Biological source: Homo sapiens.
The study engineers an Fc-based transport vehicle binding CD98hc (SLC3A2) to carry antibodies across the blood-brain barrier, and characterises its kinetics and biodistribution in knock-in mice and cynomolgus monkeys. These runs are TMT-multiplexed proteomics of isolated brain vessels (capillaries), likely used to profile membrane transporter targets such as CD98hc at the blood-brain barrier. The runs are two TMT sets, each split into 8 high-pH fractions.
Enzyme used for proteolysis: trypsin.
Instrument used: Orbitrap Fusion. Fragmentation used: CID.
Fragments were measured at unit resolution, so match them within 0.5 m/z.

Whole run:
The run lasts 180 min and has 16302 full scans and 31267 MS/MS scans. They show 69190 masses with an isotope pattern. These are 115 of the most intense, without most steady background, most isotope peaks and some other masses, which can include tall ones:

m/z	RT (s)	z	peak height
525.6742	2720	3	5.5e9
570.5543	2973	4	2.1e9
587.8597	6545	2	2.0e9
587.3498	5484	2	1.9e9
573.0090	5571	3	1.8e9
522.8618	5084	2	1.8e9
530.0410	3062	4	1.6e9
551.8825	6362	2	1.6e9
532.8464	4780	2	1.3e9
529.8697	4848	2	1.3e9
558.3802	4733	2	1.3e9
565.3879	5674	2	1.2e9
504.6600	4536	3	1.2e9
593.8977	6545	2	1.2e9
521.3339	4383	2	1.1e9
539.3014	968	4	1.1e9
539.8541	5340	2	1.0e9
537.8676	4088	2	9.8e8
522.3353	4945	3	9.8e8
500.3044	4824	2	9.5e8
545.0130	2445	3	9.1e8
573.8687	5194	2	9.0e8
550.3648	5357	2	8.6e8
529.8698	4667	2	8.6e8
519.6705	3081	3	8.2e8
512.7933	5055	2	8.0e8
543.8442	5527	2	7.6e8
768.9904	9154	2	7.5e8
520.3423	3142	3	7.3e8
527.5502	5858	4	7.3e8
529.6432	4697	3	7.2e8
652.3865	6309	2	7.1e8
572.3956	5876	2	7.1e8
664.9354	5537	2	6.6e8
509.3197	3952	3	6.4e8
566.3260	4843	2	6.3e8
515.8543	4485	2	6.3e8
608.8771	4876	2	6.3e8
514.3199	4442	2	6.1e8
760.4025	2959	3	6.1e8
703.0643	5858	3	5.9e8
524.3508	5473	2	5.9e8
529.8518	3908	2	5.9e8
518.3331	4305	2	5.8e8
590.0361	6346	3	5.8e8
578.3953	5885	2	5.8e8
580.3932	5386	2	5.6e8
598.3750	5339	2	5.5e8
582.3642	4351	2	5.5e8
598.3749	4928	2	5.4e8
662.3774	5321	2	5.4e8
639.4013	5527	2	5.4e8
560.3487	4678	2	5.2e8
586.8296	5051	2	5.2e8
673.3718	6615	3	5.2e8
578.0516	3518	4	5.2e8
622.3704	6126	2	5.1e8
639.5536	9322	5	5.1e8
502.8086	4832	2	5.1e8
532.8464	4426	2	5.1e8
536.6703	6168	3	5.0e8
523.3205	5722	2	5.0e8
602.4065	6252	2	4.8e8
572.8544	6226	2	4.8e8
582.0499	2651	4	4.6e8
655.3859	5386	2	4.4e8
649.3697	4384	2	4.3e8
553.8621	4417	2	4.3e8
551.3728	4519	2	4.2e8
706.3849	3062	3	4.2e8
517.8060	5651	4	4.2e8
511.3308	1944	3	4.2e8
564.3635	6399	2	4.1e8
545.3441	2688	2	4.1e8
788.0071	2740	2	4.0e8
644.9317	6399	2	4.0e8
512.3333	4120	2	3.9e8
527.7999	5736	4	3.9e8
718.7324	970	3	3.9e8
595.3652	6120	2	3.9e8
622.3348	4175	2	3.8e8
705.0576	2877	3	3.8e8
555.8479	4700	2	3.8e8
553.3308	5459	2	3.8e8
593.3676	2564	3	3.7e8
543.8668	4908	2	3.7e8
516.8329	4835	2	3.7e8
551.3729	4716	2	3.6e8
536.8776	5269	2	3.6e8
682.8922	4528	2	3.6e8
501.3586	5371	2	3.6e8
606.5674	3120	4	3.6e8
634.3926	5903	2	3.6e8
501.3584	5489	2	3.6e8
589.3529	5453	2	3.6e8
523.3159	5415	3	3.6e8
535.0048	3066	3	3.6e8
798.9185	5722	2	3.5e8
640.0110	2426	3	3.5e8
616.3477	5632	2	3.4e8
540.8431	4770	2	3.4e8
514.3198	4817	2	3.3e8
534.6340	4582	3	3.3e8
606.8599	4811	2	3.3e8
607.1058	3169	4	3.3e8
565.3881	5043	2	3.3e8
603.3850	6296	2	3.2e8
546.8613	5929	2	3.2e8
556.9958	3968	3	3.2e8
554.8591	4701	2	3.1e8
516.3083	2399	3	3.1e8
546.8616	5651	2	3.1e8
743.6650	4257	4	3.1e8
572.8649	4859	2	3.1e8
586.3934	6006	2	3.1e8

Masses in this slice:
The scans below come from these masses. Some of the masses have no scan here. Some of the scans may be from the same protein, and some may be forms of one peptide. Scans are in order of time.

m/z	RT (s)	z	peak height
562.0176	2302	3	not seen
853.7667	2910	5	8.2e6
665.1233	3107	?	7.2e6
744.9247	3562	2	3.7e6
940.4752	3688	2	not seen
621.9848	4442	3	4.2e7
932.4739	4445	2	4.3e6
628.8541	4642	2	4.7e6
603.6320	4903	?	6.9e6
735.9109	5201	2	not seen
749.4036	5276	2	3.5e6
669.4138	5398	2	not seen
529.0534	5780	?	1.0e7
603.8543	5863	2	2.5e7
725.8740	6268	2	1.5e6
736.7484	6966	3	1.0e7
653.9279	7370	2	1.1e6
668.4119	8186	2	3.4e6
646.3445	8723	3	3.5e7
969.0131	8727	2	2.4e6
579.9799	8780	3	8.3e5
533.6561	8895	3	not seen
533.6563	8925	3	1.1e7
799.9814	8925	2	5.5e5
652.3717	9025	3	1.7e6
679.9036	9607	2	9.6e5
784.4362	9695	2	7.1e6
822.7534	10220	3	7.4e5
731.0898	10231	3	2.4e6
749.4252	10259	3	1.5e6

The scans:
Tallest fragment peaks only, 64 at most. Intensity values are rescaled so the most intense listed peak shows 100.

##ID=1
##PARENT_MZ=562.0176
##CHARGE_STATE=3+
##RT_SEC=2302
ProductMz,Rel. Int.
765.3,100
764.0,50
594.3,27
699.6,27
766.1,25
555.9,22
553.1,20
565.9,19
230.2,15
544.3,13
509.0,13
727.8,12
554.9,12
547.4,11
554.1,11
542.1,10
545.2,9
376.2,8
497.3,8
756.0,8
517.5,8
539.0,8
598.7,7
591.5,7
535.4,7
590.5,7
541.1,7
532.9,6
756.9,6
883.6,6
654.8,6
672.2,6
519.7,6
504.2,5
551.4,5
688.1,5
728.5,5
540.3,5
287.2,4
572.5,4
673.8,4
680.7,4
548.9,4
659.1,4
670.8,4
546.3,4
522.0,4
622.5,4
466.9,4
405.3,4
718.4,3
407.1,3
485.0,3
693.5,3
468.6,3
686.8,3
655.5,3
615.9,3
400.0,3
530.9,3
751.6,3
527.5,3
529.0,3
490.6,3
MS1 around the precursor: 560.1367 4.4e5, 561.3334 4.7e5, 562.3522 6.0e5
Proposed peptides:
* (tmt)-GPLGPNWK(tmt)K(tmt), 0.45
From: Phosphatidylinositol transfer protein beta isoform (PITPNB, P48739), if the peptide is right
Annotation: {"b1": 287.2, "y1": 376.2, "b3": 497.3, "parent-H2O+++": 555.9, "y5++": 565.9, "y6++": 594.3, "y8++": 699.6, "b6": 765.3}

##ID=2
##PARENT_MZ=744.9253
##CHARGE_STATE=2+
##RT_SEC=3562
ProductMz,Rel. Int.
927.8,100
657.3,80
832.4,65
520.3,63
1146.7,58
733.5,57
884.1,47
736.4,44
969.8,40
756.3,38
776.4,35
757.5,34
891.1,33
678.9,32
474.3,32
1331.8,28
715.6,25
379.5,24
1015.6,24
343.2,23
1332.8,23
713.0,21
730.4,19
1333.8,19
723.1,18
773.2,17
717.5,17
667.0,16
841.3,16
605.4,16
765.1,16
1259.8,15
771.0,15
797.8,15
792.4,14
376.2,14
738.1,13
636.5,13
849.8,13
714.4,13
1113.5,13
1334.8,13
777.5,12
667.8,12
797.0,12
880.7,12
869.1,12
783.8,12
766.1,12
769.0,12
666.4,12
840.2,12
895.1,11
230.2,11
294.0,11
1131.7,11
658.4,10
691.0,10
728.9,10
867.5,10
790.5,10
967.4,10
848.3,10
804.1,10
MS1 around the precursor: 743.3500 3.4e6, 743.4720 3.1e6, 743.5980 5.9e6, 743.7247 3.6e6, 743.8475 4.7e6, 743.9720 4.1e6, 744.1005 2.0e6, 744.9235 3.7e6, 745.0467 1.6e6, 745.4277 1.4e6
Proposed peptides:
* (tmt)-IMMQVHGSK(tmt), 0.99
From: Mitochondrial adenyl nucleotide antiporter SLC25A24 (SLC25A24, Q6NUK1)
Annotation: {"b1": 343.2, "y1": 376.2, "b2": 474.3, "y3": 520.3, "b3": 605.4, "y4": 657.3, "y4 iso1": 658.4, "b4": 733.5, "y5": 756.3, "b5": 832.4, "y6-NH3": 867.5, "y7": 1015.6, "b8": 1113.5, "y8": 1146.7}

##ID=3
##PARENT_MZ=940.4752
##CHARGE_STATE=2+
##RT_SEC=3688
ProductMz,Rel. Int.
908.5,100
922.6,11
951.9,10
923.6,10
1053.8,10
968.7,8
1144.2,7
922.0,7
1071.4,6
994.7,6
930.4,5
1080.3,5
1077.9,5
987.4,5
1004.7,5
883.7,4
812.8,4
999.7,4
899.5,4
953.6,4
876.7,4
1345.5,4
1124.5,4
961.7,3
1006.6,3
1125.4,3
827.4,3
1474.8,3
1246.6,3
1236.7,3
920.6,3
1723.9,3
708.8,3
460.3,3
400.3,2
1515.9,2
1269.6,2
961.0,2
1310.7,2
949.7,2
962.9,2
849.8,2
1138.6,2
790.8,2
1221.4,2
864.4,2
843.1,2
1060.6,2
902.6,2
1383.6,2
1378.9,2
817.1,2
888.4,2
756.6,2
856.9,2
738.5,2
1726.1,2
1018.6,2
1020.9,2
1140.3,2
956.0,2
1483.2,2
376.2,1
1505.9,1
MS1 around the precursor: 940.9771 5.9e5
Proposed peptides:
* (tmt)-AVGIWHC(cam)GSC(cam)M(ox)K(tmt), 0.90
From: Large ribosomal subunit protein eL43 (RPL37A, P61513)
Annotation: {"b2": 400.3, "y5": 827.4, "y6": 987.4, "b7": 1053.8, "y7": 1124.5, "y7 iso1": 1125.4, "y8": 1310.7}

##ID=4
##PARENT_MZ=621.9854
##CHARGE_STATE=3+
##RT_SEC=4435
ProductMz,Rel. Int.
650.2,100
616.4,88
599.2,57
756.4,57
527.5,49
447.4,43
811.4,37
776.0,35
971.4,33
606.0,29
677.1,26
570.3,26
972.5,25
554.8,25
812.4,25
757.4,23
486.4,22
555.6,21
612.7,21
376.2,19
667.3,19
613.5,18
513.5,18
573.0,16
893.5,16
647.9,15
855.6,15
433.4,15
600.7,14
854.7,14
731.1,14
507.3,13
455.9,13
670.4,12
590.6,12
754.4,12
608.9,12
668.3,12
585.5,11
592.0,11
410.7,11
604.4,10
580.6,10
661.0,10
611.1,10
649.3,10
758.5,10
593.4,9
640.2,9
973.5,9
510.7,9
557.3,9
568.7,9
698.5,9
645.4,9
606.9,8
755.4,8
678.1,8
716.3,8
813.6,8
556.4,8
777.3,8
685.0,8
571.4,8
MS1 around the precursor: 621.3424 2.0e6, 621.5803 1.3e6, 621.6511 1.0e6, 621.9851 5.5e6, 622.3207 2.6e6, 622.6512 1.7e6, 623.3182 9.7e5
Proposed peptides:
* (tmt)-AVGIWHC(cam)GSC(cam)MK(tmt), 0.99
From: Large ribosomal subunit protein eL43 (RPL37A, P61513)
Annotation: {"y1": 376.2, "b6++": 447.4, "y6++": 486.4, "y2": 507.3, "b7++": 527.5, "y7++": 554.8, "b4": 570.3, "b4 iso1": 571.4, "b9++": 599.2, "y8++": 647.9, "y3": 667.3, "y4": 754.4, "b5": 756.4, "b5 iso1": 757.4, "y5": 811.4, "y5 iso1": 812.4, "b6": 893.5, "y6": 971.4, "y6 iso1": 972.5}

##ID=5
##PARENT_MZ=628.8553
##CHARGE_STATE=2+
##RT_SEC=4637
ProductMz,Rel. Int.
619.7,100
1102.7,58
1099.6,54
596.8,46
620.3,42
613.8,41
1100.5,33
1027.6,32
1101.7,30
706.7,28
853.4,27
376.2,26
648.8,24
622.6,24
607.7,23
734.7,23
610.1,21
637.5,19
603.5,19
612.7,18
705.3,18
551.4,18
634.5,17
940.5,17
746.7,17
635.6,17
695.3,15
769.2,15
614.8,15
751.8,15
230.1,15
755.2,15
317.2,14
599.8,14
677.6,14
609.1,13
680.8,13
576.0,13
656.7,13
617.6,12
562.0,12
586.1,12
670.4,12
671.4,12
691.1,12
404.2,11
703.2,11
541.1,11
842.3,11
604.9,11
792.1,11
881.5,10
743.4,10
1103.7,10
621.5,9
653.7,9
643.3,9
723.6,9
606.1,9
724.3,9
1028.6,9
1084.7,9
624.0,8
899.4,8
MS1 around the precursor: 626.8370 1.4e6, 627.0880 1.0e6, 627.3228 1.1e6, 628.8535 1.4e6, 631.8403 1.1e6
Proposed peptides:
* (tmt)-SSFSGWK(tmt), 0.99
From: Testis-expressed protein 10 (TEX10, Q9NXF1)
Annotation: {"b1": 317.2, "y1 or a2": 376.2, "b2": 404.2, "b3": 551.4, "b5": 695.3, "y5": 853.4, "b6": 881.5, "y6": 940.5}

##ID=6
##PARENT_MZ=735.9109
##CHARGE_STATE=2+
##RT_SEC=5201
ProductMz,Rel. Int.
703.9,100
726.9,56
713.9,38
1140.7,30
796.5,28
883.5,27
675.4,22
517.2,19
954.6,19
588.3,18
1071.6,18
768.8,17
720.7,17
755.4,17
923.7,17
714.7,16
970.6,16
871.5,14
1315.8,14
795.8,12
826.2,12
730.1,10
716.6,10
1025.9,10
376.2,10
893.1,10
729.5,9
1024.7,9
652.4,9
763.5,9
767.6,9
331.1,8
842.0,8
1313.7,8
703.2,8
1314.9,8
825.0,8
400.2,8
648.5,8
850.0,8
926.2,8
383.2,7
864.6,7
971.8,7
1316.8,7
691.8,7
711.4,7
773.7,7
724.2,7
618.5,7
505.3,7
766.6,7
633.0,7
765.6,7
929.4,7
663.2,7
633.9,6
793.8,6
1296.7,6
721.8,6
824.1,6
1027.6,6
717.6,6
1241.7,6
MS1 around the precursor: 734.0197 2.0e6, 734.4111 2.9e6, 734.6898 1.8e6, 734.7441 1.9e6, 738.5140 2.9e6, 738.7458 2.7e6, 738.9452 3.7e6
Proposed peptides:
* (tmt)-TWASPVVTPGAR, 0.90
From: Immunoglobulin superfamily member 1 (IGSF1, Q8N6C5)
Annotation: {"b1": 331.1, "y4-NH3": 383.2, "y4": 400.2, "b2": 517.2, "b3": 588.3, "b4": 675.4, "parent-H2O++": 726.9, "b5-NH3": 755.4, "y8": 796.5, "b6": 871.5, "y9": 883.5, "y10": 954.6, "b7": 970.6, "b7 iso1": 971.8, "b8": 1071.6, "y11": 1140.7, "b11": 1296.7}

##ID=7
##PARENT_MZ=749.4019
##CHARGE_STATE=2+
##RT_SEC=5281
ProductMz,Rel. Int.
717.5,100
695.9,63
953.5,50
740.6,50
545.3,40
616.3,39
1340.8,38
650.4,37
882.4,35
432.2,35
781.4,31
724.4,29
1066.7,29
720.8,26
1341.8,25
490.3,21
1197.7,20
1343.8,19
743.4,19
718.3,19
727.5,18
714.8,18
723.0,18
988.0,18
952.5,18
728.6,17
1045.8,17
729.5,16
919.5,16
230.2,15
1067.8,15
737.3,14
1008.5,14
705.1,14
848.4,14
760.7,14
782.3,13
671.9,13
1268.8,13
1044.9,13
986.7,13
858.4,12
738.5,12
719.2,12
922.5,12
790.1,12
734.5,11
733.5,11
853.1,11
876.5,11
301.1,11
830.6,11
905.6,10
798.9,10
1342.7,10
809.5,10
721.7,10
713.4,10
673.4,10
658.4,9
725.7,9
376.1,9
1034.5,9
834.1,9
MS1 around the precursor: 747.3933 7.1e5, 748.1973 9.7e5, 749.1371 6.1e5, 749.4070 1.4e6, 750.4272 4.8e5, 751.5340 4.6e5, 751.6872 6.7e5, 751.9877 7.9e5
Proposed peptides:
* (tmt)-AMLATMC(cam)GGK(tmt), 0.99
From: Dystrobrevin beta (DTNB, O60941)
Annotation: {"b1": 301.1, "b2": 432.2, "y3": 490.3, "b3": 545.3, "b4": 616.3, "y4": 650.4, "b5": 717.5, "parent-H2O++": 740.6, "y5": 781.4, "y5 iso1": 782.3, "b6-H2O": 830.6, "b6": 848.4, "y6": 882.4, "y7": 953.5, "b7": 1008.5, "y8": 1066.7, "y8 iso1": 1067.8, "y9": 1197.7}

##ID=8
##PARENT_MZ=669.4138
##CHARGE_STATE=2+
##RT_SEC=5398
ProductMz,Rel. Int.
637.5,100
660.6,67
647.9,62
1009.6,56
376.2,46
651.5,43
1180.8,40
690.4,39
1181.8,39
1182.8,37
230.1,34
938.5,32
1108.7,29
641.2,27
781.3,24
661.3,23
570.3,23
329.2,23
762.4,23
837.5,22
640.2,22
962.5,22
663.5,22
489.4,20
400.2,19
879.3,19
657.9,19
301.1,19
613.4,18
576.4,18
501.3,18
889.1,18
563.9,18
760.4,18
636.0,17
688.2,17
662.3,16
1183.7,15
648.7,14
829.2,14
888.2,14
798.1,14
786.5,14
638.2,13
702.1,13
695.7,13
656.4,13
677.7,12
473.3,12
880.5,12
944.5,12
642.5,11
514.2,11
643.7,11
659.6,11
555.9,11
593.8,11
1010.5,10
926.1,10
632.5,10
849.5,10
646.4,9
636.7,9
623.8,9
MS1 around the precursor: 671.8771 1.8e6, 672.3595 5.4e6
Proposed peptides:
* (tmt)-VATFNSIK(tmt), 0.99
From: Spectrin alpha chain, non-erythrocytic 1 (SPTAN1, Q13813)
Annotation: {"a1": 301.1, "b1": 329.2, "y1": 376.2, "b2": 400.2, "a3": 473.3, "y2": 489.4, "b3": 501.3, "y3": 576.4, "parent-H2O++": 660.6, "y4": 690.4, "b5": 762.4, "y5": 837.5, "b6": 849.5, "y6": 938.5, "b7-H2O": 944.5, "b7": 962.5, "y7": 1009.6, "y7 iso1": 1010.5}

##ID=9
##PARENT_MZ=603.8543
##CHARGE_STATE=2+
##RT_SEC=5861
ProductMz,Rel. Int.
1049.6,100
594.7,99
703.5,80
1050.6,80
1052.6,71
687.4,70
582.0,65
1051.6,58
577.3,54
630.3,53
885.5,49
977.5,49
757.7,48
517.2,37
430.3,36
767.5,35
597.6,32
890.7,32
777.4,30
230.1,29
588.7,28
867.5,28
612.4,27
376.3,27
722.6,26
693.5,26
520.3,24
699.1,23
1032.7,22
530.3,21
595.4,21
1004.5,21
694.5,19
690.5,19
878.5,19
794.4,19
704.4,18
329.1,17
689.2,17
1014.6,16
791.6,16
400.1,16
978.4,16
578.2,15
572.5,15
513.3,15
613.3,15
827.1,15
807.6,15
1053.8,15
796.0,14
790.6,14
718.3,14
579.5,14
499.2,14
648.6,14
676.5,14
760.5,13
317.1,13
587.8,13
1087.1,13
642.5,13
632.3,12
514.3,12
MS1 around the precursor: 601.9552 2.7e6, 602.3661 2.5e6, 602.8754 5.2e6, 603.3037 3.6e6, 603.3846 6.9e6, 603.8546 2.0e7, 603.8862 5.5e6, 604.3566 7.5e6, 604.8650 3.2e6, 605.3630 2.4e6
Proposed peptides:
* (tmt)-SLSLGPTFR, 0.99
From: Rho family-interacting cell polarization regulator 1 (RIPOR1, Q6ZS17)
Annotation: {"b1": 317.1, "b2": 430.3, "b3-H2O": 499.2, "b3": 517.2, "y4": 520.3, "y5": 577.3, "y5 iso1": 578.2, "parent-H2O++": 594.7, "b4-H2O": 612.4, "b4": 630.3, "b5": 687.4, "y7": 777.4, "b7-H2O": 867.5, "b7": 885.5, "y8": 890.7, "b8-H2O": 1014.6, "b8": 1032.7}

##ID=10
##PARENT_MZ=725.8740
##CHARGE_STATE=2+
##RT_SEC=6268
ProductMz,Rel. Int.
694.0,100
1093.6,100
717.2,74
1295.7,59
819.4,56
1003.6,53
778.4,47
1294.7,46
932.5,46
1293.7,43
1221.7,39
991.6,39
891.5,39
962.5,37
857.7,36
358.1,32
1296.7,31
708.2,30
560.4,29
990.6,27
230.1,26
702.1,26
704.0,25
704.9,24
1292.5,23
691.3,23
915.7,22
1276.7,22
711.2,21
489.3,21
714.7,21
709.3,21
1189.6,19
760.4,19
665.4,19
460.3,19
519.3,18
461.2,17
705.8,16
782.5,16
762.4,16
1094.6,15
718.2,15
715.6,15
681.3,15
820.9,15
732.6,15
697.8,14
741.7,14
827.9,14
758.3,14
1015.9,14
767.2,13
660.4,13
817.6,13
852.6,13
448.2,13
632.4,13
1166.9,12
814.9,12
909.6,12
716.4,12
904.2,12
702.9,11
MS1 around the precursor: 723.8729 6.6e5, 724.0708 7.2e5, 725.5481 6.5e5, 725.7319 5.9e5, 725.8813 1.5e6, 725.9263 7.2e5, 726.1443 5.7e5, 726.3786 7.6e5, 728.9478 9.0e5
Proposed peptides:
* (tmt)-QMAMQIAWSR, 0.99
From: Plasminogen receptor (KT) (PLGRKT, Q9HBL7)
Annotation: {"b1": 358.1, "y3": 448.2, "b2": 489.3, "y4": 519.3, "b3": 560.4, "y5": 632.4, "b4": 691.3, "parent-H2O++": 717.2, "y6": 760.4, "b5": 819.4, "y7": 891.5, "b6": 932.5, "y8": 962.5, "b7": 1003.6, "y9": 1093.6, "y9 iso1": 1094.6, "b8": 1189.6, "b9": 1276.7}

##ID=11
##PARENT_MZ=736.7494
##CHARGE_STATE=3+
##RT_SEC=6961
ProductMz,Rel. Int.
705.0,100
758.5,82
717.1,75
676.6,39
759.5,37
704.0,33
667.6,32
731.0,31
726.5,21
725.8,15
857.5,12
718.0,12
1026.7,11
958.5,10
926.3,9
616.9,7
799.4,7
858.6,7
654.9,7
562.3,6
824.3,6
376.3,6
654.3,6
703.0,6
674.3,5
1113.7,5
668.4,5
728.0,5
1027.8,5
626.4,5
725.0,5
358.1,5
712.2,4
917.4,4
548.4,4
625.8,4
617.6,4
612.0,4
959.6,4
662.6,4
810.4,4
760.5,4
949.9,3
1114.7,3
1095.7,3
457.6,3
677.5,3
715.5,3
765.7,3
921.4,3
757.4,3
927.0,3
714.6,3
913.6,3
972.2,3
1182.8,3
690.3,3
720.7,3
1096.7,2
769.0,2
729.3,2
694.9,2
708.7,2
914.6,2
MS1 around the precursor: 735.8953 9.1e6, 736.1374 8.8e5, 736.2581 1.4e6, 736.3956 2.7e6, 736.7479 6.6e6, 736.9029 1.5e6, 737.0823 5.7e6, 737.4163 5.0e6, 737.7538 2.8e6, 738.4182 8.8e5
Proposed peptides:
* (tmt)-QPC(cam)VQALSHTVPVWK(tmt), 0.99
From: Multiple epidermal growth factor-like domains protein 6 (MEGF6, O75095)
Annotation: {"y1": 376.3, "y2": 562.3, "b10-H2O++": 667.6, "b10++": 676.6, "b11-H2O++": 717.1, "b11++": 725.8, "parent-H2O+++": 731.0, "y4": 758.5, "y4 iso1": 759.5, "y5": 857.5, "y5 iso1": 858.6, "y14++": 926.3, "y6": 958.5, "y6 iso1": 959.6, "b7": 1026.7, "b7 iso1": 1027.8, "y7": 1095.7, "y7 iso1": 1096.7, "b8": 1113.7, "b8 iso1": 1114.7}

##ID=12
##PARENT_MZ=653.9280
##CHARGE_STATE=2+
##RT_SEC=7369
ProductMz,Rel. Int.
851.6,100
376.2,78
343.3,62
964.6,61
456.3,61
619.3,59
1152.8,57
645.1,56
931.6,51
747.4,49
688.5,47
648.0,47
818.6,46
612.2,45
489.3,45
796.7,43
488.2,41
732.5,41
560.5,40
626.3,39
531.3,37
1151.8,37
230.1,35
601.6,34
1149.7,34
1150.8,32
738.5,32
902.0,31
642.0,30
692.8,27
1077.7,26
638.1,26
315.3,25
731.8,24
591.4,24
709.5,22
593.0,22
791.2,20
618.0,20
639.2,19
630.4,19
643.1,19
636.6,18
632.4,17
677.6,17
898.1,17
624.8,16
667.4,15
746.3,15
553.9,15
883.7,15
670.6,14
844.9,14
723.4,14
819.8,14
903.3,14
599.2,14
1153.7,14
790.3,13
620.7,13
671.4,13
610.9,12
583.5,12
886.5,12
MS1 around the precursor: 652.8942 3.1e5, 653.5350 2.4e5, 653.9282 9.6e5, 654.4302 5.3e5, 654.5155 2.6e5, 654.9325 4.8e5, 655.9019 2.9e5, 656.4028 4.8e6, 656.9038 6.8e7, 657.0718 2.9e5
Proposed peptides:
* (tmt)-LLYQALK(tmt), 0.99
From: Chromatin-remodeling ATPase INO80 (INO80, Q9ULG1)
Annotation: {"a1": 315.3, "b1": 343.3, "y1": 376.2, "b2": 456.3, "y2": 489.3, "y3": 560.5, "a3": 591.4, "b3": 619.3, "parent-H2O++": 645.1, "y4": 688.5, "b4": 747.4, "b5": 818.6, "y5": 851.6, "b6": 931.6, "y6": 964.6}

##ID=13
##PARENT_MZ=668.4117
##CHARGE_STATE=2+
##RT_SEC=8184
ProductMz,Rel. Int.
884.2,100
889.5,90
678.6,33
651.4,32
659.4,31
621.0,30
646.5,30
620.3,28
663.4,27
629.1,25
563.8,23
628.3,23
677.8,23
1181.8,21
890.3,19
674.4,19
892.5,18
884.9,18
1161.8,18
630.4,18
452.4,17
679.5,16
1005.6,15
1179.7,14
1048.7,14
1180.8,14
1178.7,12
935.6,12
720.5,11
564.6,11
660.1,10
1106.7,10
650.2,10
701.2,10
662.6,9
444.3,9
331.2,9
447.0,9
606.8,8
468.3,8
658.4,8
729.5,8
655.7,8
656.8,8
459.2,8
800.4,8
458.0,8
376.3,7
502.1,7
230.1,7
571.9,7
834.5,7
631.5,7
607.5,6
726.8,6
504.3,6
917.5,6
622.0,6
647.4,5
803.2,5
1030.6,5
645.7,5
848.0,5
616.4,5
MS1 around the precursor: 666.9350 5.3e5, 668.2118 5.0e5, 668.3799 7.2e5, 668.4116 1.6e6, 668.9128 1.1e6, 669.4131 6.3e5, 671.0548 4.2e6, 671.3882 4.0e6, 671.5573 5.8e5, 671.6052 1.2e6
Proposed peptides:
* (tmt)-TIYLNTLLR, 0.90
From: Cathepsin F (CTSF, Q9UBX1)
Annotation: {"b1": 331.2, "b2": 444.3, "y7++": 447.0, "b3": 607.5, "y5": 616.4, "parent-H2O++": 659.4, "b4": 720.5, "y6": 729.5, "b5": 834.5, "y7": 892.5, "b6-H2O": 917.5, "b6": 935.6, "y8": 1005.6, "b7-H2O": 1030.6, "b7": 1048.7, "b8": 1161.8}

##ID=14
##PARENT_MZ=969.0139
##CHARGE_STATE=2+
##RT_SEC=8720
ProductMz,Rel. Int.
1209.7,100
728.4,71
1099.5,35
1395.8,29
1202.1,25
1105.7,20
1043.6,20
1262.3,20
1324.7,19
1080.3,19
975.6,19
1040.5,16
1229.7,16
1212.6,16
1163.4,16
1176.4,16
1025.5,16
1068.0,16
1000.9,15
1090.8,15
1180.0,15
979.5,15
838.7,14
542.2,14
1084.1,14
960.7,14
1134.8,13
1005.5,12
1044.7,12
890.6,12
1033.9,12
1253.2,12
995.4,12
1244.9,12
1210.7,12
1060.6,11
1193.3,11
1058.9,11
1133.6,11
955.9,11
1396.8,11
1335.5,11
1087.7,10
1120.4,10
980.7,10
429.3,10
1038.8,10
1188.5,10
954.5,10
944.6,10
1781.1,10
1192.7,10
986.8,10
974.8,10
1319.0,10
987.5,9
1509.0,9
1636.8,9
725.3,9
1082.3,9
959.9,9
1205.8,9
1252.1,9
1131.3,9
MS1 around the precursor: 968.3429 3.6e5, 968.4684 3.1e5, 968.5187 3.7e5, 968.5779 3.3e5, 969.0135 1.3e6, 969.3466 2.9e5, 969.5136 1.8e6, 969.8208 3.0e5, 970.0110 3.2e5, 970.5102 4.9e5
Proposed peptides:
* (tmt)-AQLADSFHLQQFFR, 0.99
From: Spectrin alpha chain, non-erythrocytic 1 (SPTAN1, Q13813)
Annotation: {"b2": 429.3, "b3": 542.2, "y5": 725.3, "b5": 728.4, "y6": 838.7, "b7-H2O": 944.6, "parent-H2O++": 959.9, "y7": 975.6, "b8": 1099.5, "y8-NH3": 1105.7, "y9-NH3": 1192.7, "y9": 1209.7, "y9 iso1": 1210.7, "b9": 1212.6, "y10": 1324.7, "y11": 1395.8, "y11 iso1": 1396.8, "y12": 1509.0, "y13": 1636.8}

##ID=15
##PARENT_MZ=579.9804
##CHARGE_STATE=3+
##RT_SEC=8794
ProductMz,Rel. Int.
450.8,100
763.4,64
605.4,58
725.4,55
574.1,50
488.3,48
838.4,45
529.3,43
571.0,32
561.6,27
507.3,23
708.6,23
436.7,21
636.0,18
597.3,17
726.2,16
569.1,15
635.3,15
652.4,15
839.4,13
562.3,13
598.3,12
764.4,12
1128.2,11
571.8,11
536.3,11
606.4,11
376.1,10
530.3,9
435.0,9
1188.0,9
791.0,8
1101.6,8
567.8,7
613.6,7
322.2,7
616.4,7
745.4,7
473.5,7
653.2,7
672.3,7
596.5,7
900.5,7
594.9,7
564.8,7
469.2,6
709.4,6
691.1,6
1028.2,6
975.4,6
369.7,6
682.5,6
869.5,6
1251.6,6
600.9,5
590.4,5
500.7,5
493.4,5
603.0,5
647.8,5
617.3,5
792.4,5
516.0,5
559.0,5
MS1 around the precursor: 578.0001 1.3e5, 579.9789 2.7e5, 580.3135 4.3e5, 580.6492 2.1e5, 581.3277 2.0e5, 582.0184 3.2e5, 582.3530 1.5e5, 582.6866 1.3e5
Relative to scan 14, this peptide measures about 199.09 Da lighter. Shared peaks include scan 14's y5, y6 and y7. Moved by the same mass: scan 14's b5 to 529.3 (b3 here), b8 to 900.5 (b6 here).
Proposed peptides:
* (tmt)-LADSFHLQQFFR, 0.99
From: Spectrin alpha chain, non-erythrocytic 1 (SPTAN1, Q13813)
Annotation: {"y2": 322.2, "b6++": 450.8, "y3": 469.2, "y7++": 488.3, "b7++": 507.3, "b3": 529.3, "b3 iso1": 530.3, "y8++ or b8-H2O++": 562.3, "b8++": 571.0, "parent-H2O+++": 574.1, "y4": 597.3, "y9++": 605.4, "b4": 616.4, "b9++": 635.3, "y5": 725.4, "y5 iso1": 726.2, "b5-H2O": 745.4, "b5": 763.4, "b5 iso1": 764.4, "y6": 838.4, "y6 iso1": 839.4, "b6": 900.5, "y7": 975.4}

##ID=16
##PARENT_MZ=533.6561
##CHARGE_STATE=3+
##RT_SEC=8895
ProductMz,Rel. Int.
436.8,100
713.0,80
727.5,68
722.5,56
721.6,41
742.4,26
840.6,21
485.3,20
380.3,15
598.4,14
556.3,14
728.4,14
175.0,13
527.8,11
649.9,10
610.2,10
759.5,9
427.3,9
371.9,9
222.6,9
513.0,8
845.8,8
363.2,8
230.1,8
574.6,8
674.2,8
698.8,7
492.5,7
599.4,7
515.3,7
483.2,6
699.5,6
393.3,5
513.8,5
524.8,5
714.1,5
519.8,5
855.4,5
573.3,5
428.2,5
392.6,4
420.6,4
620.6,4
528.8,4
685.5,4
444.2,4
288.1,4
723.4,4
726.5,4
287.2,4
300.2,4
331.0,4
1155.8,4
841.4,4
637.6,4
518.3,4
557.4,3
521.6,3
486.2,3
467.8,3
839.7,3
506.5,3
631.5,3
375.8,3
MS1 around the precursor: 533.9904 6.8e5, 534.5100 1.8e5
Proposed peptides:
* (tmt)-AALLELWELRR, 0.99
From: Spectrin alpha chain, non-erythrocytic 1 (SPTAN1, Q13813)
Annotation: {"y1": 175.0, "y3++": 222.6, "y4++": 287.2, "y5++": 380.3, "y3-NH3": 427.3, "y6++": 436.8, "y3": 444.2, "b3": 485.3, "b3 iso1": 486.2, "parent-H2O+++": 527.8, "y4-NH3": 556.3, "y4-NH3 iso1": 557.4, "y4": 573.3, "b4": 598.4, "b4 iso1": 599.4, "y10++": 649.9, "b10++": 713.0, "b5": 727.5, "b5 iso1": 728.4, "y5-NH3": 742.4, "y5": 759.5, "b6": 840.6, "b8": 1155.8}

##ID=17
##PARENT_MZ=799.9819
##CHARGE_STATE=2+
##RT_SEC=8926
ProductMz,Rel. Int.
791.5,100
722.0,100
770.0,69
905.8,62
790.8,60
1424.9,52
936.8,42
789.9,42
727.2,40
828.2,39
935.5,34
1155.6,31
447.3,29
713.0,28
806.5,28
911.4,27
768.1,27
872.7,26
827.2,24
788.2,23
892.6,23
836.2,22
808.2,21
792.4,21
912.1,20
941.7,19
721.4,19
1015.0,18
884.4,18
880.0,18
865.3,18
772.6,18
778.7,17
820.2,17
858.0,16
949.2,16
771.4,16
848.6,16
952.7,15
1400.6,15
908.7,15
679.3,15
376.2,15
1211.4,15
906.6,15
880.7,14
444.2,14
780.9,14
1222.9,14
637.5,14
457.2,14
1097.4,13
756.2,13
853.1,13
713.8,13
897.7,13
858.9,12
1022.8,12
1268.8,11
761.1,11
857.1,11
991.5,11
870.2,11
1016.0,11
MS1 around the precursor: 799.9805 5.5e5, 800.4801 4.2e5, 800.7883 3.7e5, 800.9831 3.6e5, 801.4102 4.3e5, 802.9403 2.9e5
The same neutral mass as scan 16, at another charge. Shared peaks include that scan's b5, b8 and y3.
Proposed peptides:
* (tmt)-AALLELWELRR, 0.90
From: Spectrin alpha chain, non-erythrocytic 1 (SPTAN1, Q13813)
Annotation: {"y3": 444.2, "a3": 457.2, "b5": 727.2, "parent-H2O++": 791.5, "y6": 872.7, "b8": 1155.6, "b9": 1268.8, "b10": 1424.9}

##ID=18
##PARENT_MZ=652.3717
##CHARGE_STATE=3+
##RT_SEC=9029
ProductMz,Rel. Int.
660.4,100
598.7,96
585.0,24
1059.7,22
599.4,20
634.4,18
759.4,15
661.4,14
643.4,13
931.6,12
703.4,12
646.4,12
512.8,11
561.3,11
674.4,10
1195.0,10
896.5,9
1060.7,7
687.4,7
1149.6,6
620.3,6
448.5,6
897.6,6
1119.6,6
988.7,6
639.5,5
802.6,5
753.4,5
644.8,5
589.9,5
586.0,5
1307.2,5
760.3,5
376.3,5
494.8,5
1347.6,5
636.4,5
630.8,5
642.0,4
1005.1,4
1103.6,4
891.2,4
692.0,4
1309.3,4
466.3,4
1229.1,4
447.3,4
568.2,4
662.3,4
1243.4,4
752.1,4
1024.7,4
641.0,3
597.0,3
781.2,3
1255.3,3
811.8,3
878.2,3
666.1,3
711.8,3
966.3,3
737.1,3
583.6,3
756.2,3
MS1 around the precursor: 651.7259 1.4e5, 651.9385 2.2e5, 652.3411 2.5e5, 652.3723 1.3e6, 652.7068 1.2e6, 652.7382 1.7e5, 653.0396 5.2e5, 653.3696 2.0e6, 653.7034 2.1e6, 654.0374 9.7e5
Proposed peptides:
* (tmt)-FALLQEGAHVPLQFR, 0.99
From: Immunoglobulin superfamily member 1 (IGSF1, Q8N6C5)
Annotation: {"b7++": 494.8, "y9++": 512.8, "b3": 561.3, "b9++": 598.7, "y5": 660.4, "y5 iso1": 661.4, "b4": 674.4, "y6": 759.4, "y6 iso1": 760.3, "b5": 802.6, "y7": 896.5, "y7 iso1": 897.6, "b6": 931.6, "y9": 1024.7, "b8": 1059.7, "b8 iso1": 1060.7}

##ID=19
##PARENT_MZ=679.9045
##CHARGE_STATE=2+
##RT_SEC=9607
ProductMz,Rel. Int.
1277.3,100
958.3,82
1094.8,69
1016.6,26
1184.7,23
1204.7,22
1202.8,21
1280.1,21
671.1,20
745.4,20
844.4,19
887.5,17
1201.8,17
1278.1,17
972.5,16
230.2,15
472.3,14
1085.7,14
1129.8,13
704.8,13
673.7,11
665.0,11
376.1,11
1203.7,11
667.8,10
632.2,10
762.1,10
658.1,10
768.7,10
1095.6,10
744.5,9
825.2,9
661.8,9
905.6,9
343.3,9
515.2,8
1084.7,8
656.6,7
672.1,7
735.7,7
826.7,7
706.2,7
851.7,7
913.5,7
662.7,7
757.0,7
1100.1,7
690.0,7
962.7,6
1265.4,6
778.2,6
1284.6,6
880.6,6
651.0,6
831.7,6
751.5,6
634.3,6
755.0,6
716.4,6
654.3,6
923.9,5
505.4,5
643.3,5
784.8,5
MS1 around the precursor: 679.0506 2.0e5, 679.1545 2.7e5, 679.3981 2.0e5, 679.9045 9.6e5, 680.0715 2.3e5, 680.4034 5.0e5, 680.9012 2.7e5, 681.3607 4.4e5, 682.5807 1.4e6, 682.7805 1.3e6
Proposed peptides:
* (tmt)-LEC(cam)LVQLVR, 0.99
From: Isoform 2 of Ankyrin repeat domain-containing protein 10 (ANKRD10, Q9NXR5-2) (or a close relative)
Annotation: {"b1": 343.3, "b2": 472.3, "y4": 515.2, "b3": 632.2, "parent-H2O++": 671.1, "b4": 745.4, "b5": 844.4, "y7": 887.5, "b6": 972.5, "y8": 1016.6, "b7": 1085.7, "b8": 1184.7}

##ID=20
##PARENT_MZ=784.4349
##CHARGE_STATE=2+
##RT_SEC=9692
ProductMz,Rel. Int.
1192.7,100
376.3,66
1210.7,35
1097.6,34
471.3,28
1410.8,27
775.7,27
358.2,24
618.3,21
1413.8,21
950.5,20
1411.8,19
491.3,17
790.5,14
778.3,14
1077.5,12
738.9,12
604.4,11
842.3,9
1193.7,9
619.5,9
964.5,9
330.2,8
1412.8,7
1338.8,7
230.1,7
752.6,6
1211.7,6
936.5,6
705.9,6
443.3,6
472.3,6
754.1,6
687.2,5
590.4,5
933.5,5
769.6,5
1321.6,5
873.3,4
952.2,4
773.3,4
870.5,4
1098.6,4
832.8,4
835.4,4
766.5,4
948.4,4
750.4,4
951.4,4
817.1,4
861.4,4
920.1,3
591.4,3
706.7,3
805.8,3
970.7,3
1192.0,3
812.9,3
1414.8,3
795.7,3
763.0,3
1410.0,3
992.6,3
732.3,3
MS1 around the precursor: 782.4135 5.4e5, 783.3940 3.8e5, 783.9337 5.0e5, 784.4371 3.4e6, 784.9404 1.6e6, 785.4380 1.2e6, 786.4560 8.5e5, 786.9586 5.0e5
Proposed peptides:
* (tmt)-QLFC(cam)WIDK(tmt), 0.65
* (tmt)-QLFC(cam)WLDK(tmt), 0.35
From: Phosphatidylinositol transfer protein beta isoform (PITPNB, P48739) (or a close relative)
Annotation for the first candidate: {"a1": 330.2, "b1": 358.2, "y1": 376.3, "a2": 443.3, "b2": 471.3, "b2 iso1": 472.3, "y2": 491.3, "a3": 590.4, "y3": 604.4, "b3": 618.3, "b3 iso1": 619.5, "a4": 750.4, "parent-H2O++": 775.7, "b4": 778.3, "y4": 790.5, "y5-NH3": 933.5, "a5": 936.5, "y5": 950.5, "y5 iso1": 951.4, "b5": 964.5, "b6": 1077.5, "y6": 1097.6, "y6 iso1": 1098.6, "b7": 1192.7, "b7 iso1": 1193.7, "y7": 1210.7, "y7 iso1": 1211.7}

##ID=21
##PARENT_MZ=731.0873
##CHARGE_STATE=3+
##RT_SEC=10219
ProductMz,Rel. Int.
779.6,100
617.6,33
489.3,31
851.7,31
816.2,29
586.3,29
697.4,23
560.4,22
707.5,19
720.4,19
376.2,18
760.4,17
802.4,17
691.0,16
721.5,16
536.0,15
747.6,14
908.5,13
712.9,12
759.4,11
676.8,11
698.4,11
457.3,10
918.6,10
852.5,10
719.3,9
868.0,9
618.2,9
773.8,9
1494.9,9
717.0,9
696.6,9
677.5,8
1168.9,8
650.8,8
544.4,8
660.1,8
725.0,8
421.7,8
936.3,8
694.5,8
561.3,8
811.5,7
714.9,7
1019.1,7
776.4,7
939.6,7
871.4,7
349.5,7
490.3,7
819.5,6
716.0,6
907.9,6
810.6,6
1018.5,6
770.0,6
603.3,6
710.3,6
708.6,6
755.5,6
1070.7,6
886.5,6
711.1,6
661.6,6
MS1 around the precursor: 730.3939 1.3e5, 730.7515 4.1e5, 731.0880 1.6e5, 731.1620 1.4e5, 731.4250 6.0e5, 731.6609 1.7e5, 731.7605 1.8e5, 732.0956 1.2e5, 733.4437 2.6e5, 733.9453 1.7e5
Proposed peptides:
* (tmt)-LYQHAVEYFLHAIK(tmt) as its M+1 isotope, 0.99
From: Vacuolar protein sorting-associated protein 4A (VPS4A, Q9UN37)
Annotation: {"y4++": 349.5, "y1": 376.2, "b5++": 421.7, "y2": 489.3, "y2 iso1": 490.3, "b7++": 536.0, "y3": 560.4, "y3 iso1": 561.3, "b8++": 617.6, "b9++": 691.0, "y4": 697.4, "y4 iso1": 698.4, "y10++": 710.3, "parent-H2O+++": 725.0, "b10++": 747.6, "y11-H2O++": 770.0, "y5": 810.6, "b11++": 816.2, "b12++": 851.7, "b13++": 907.9, "y6-H2O": 939.6, "b7": 1070.7}

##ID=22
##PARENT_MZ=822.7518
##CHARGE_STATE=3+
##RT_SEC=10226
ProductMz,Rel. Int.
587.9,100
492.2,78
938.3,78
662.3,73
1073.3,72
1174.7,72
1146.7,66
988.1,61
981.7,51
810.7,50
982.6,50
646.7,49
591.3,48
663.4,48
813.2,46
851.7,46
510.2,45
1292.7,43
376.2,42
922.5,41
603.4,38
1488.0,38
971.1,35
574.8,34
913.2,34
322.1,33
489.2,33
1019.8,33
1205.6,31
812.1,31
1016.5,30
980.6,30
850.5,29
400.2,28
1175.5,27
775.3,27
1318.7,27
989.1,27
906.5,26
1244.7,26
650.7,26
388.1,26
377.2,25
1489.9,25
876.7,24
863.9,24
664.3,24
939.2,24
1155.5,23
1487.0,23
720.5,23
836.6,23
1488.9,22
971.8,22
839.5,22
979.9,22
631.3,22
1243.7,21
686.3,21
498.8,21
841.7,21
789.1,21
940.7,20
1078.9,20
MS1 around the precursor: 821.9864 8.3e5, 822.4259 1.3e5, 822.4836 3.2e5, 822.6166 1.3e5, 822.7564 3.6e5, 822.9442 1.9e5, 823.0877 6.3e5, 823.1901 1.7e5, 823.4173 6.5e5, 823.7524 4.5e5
Proposed peptides:
* (tmt)-M(ox)QAQAMLEGSPQLNMVGLFR, 0.95
From: Mitochondrial adenyl nucleotide antiporter SLC25A24 (SLC25A24, Q6NUK1)
Annotation: {"y2": 322.1, "y4": 492.2, "y10++": 587.9, "y5": 591.3, "y11++": 631.3, "b10++": 646.7, "b4-H2O or b11-H2O++": 686.3, "b5": 775.3, "y7": 836.6, "b14-H2O++": 863.9, "b6": 906.5, "b15++": 938.3, "y18++": 981.7, "b16++": 988.1, "b17++": 1016.5, "b18++": 1073.3, "b19++": 1146.7, "y10": 1174.7, "y10 iso1": 1175.5, "b9": 1205.6, "y11-NH3": 1244.7, "b10": 1292.7, "y12": 1318.7}

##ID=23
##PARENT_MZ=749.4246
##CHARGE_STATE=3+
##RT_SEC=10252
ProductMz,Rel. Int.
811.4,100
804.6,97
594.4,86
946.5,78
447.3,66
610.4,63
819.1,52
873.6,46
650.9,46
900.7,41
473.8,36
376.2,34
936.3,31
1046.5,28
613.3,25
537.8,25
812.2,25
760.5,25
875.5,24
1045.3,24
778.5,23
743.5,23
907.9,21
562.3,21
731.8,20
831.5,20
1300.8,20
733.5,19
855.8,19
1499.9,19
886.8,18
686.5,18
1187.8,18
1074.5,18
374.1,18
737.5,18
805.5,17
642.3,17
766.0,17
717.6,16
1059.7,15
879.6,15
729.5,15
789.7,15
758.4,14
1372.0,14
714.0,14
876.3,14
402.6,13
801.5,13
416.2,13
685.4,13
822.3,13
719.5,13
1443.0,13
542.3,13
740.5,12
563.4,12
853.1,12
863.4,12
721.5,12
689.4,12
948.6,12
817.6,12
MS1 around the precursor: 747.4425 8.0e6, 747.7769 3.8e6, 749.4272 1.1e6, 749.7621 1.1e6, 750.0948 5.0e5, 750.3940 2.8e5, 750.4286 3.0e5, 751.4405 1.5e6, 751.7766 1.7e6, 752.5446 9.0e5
Proposed peptides:
* (tmt)-ALQAFADQLIAAGHYAK(tmt), 0.99
From: Spectrin alpha chain, non-erythrocytic 1 (SPTAN1, Q13813)
Annotation: {"y1": 376.2, "y2": 447.3, "y7++ or b7++": 473.8, "b8++": 537.8, "b3": 542.3, "b9++": 594.4, "y3": 610.4, "b4": 613.3, "y10++ or b10++": 650.9, "b11++": 686.5, "b5": 760.5, "y5": 804.6, "y5 iso1": 805.5, "y13++": 817.6, "b14++": 819.1, "b6": 831.5, "y14++": 853.1, "y6": 875.5, "y6 iso1": 876.3, "b15++": 900.7, "b16++": 936.3, "y7 or b7": 946.5, "y8": 1059.7, "b8": 1074.5, "b9": 1187.8, "y10 or b10": 1300.8, "b12": 1443.0, "b13": 1499.9}

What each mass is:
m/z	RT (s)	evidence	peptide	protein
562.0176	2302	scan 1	(tmt)-GPLGPNWK(tmt)K(tmt) (only a guess)	PITPNB, if the peptide is right
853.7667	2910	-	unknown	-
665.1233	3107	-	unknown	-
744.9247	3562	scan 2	(tmt)-IMMQVHGSK(tmt)	SLC25A24
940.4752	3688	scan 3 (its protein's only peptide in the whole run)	(tmt)-AVGIWHC(cam)GSC(cam)M(ox)K(tmt)	RPL37A (rests on one peptide)
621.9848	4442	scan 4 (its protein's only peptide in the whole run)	(tmt)-AVGIWHC(cam)GSC(cam)MK(tmt)	RPL37A (rests on one peptide)
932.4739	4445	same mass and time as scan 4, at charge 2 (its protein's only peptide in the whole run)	(tmt)-AVGIWHC(cam)GSC(cam)MK(tmt)	RPL37A (rests on one peptide)
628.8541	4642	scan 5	(tmt)-SSFSGWK(tmt)	TEX10
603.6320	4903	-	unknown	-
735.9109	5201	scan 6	(tmt)-TWASPVVTPGAR	IGSF1
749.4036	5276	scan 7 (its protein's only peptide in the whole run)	(tmt)-AMLATMC(cam)GGK(tmt)	DTNB (rests on one peptide)
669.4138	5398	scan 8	(tmt)-VATFNSIK(tmt)	SPTAN1
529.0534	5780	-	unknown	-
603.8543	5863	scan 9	(tmt)-SLSLGPTFR	RIPOR1
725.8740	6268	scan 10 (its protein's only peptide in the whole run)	(tmt)-QMAMQIAWSR	PLGRKT (rests on one peptide)
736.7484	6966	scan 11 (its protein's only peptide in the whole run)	(tmt)-QPC(cam)VQALSHTVPVWK(tmt)	MEGF6 (rests on one peptide)
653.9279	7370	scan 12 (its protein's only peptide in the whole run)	(tmt)-LLYQALK(tmt)	INO80 (rests on one peptide)
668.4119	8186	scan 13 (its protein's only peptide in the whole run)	(tmt)-TIYLNTLLR	CTSF (rests on one peptide)
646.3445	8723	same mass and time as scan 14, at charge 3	(tmt)-AQLADSFHLQQFFR	SPTAN1
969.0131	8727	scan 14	(tmt)-AQLADSFHLQQFFR	SPTAN1
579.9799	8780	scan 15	(tmt)-LADSFHLQQFFR	SPTAN1
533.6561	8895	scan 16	(tmt)-AALLELWELRR	SPTAN1
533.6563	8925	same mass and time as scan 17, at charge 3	(tmt)-AALLELWELRR	SPTAN1
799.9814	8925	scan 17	(tmt)-AALLELWELRR	SPTAN1
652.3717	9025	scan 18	(tmt)-FALLQEGAHVPLQFR	IGSF1
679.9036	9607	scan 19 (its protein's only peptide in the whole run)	(tmt)-LEC(cam)LVQLVR	ANKRD10 (or a close relative) (rests on one peptide)
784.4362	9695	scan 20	(tmt)-QLFC(cam)WIDK(tmt) (I or L uncertain)	PITPNB (or a close relative)
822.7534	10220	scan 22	(tmt)-M(ox)QAQAMLEGSPQLNMVGLFR	SLC25A24
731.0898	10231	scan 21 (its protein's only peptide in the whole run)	(tmt)-LYQHAVEYFLHAIK(tmt) as its M+1 isotope	VPS4A (rests on one peptide)
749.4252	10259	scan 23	(tmt)-ALQAFADQLIAAGHYAK(tmt)	SPTAN1

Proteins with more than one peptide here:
- Scans 2 and 22: 2 peptides of Mitochondrial adenyl nucleotide antiporter SLC25A24 (SLC25A24, Q6NUK1). These scans cover residues 220-228 and 413-432 of its 477 residues.
- Scans 6 and 18: 2 peptides of Immunoglobulin superfamily member 1 (IGSF1, Q8N6C5). These scans cover residues 783-794 and 904-918 of its 1336 residues.
- Scans 8, 14, 15, 16, 17 and 23: 5 peptides of Spectrin alpha chain, non-erythrocytic 1 (SPTAN1, Q13813). These scans cover residues 450-460, 567-580, 1202-1209 and 1503-1519 of its 2472 residues.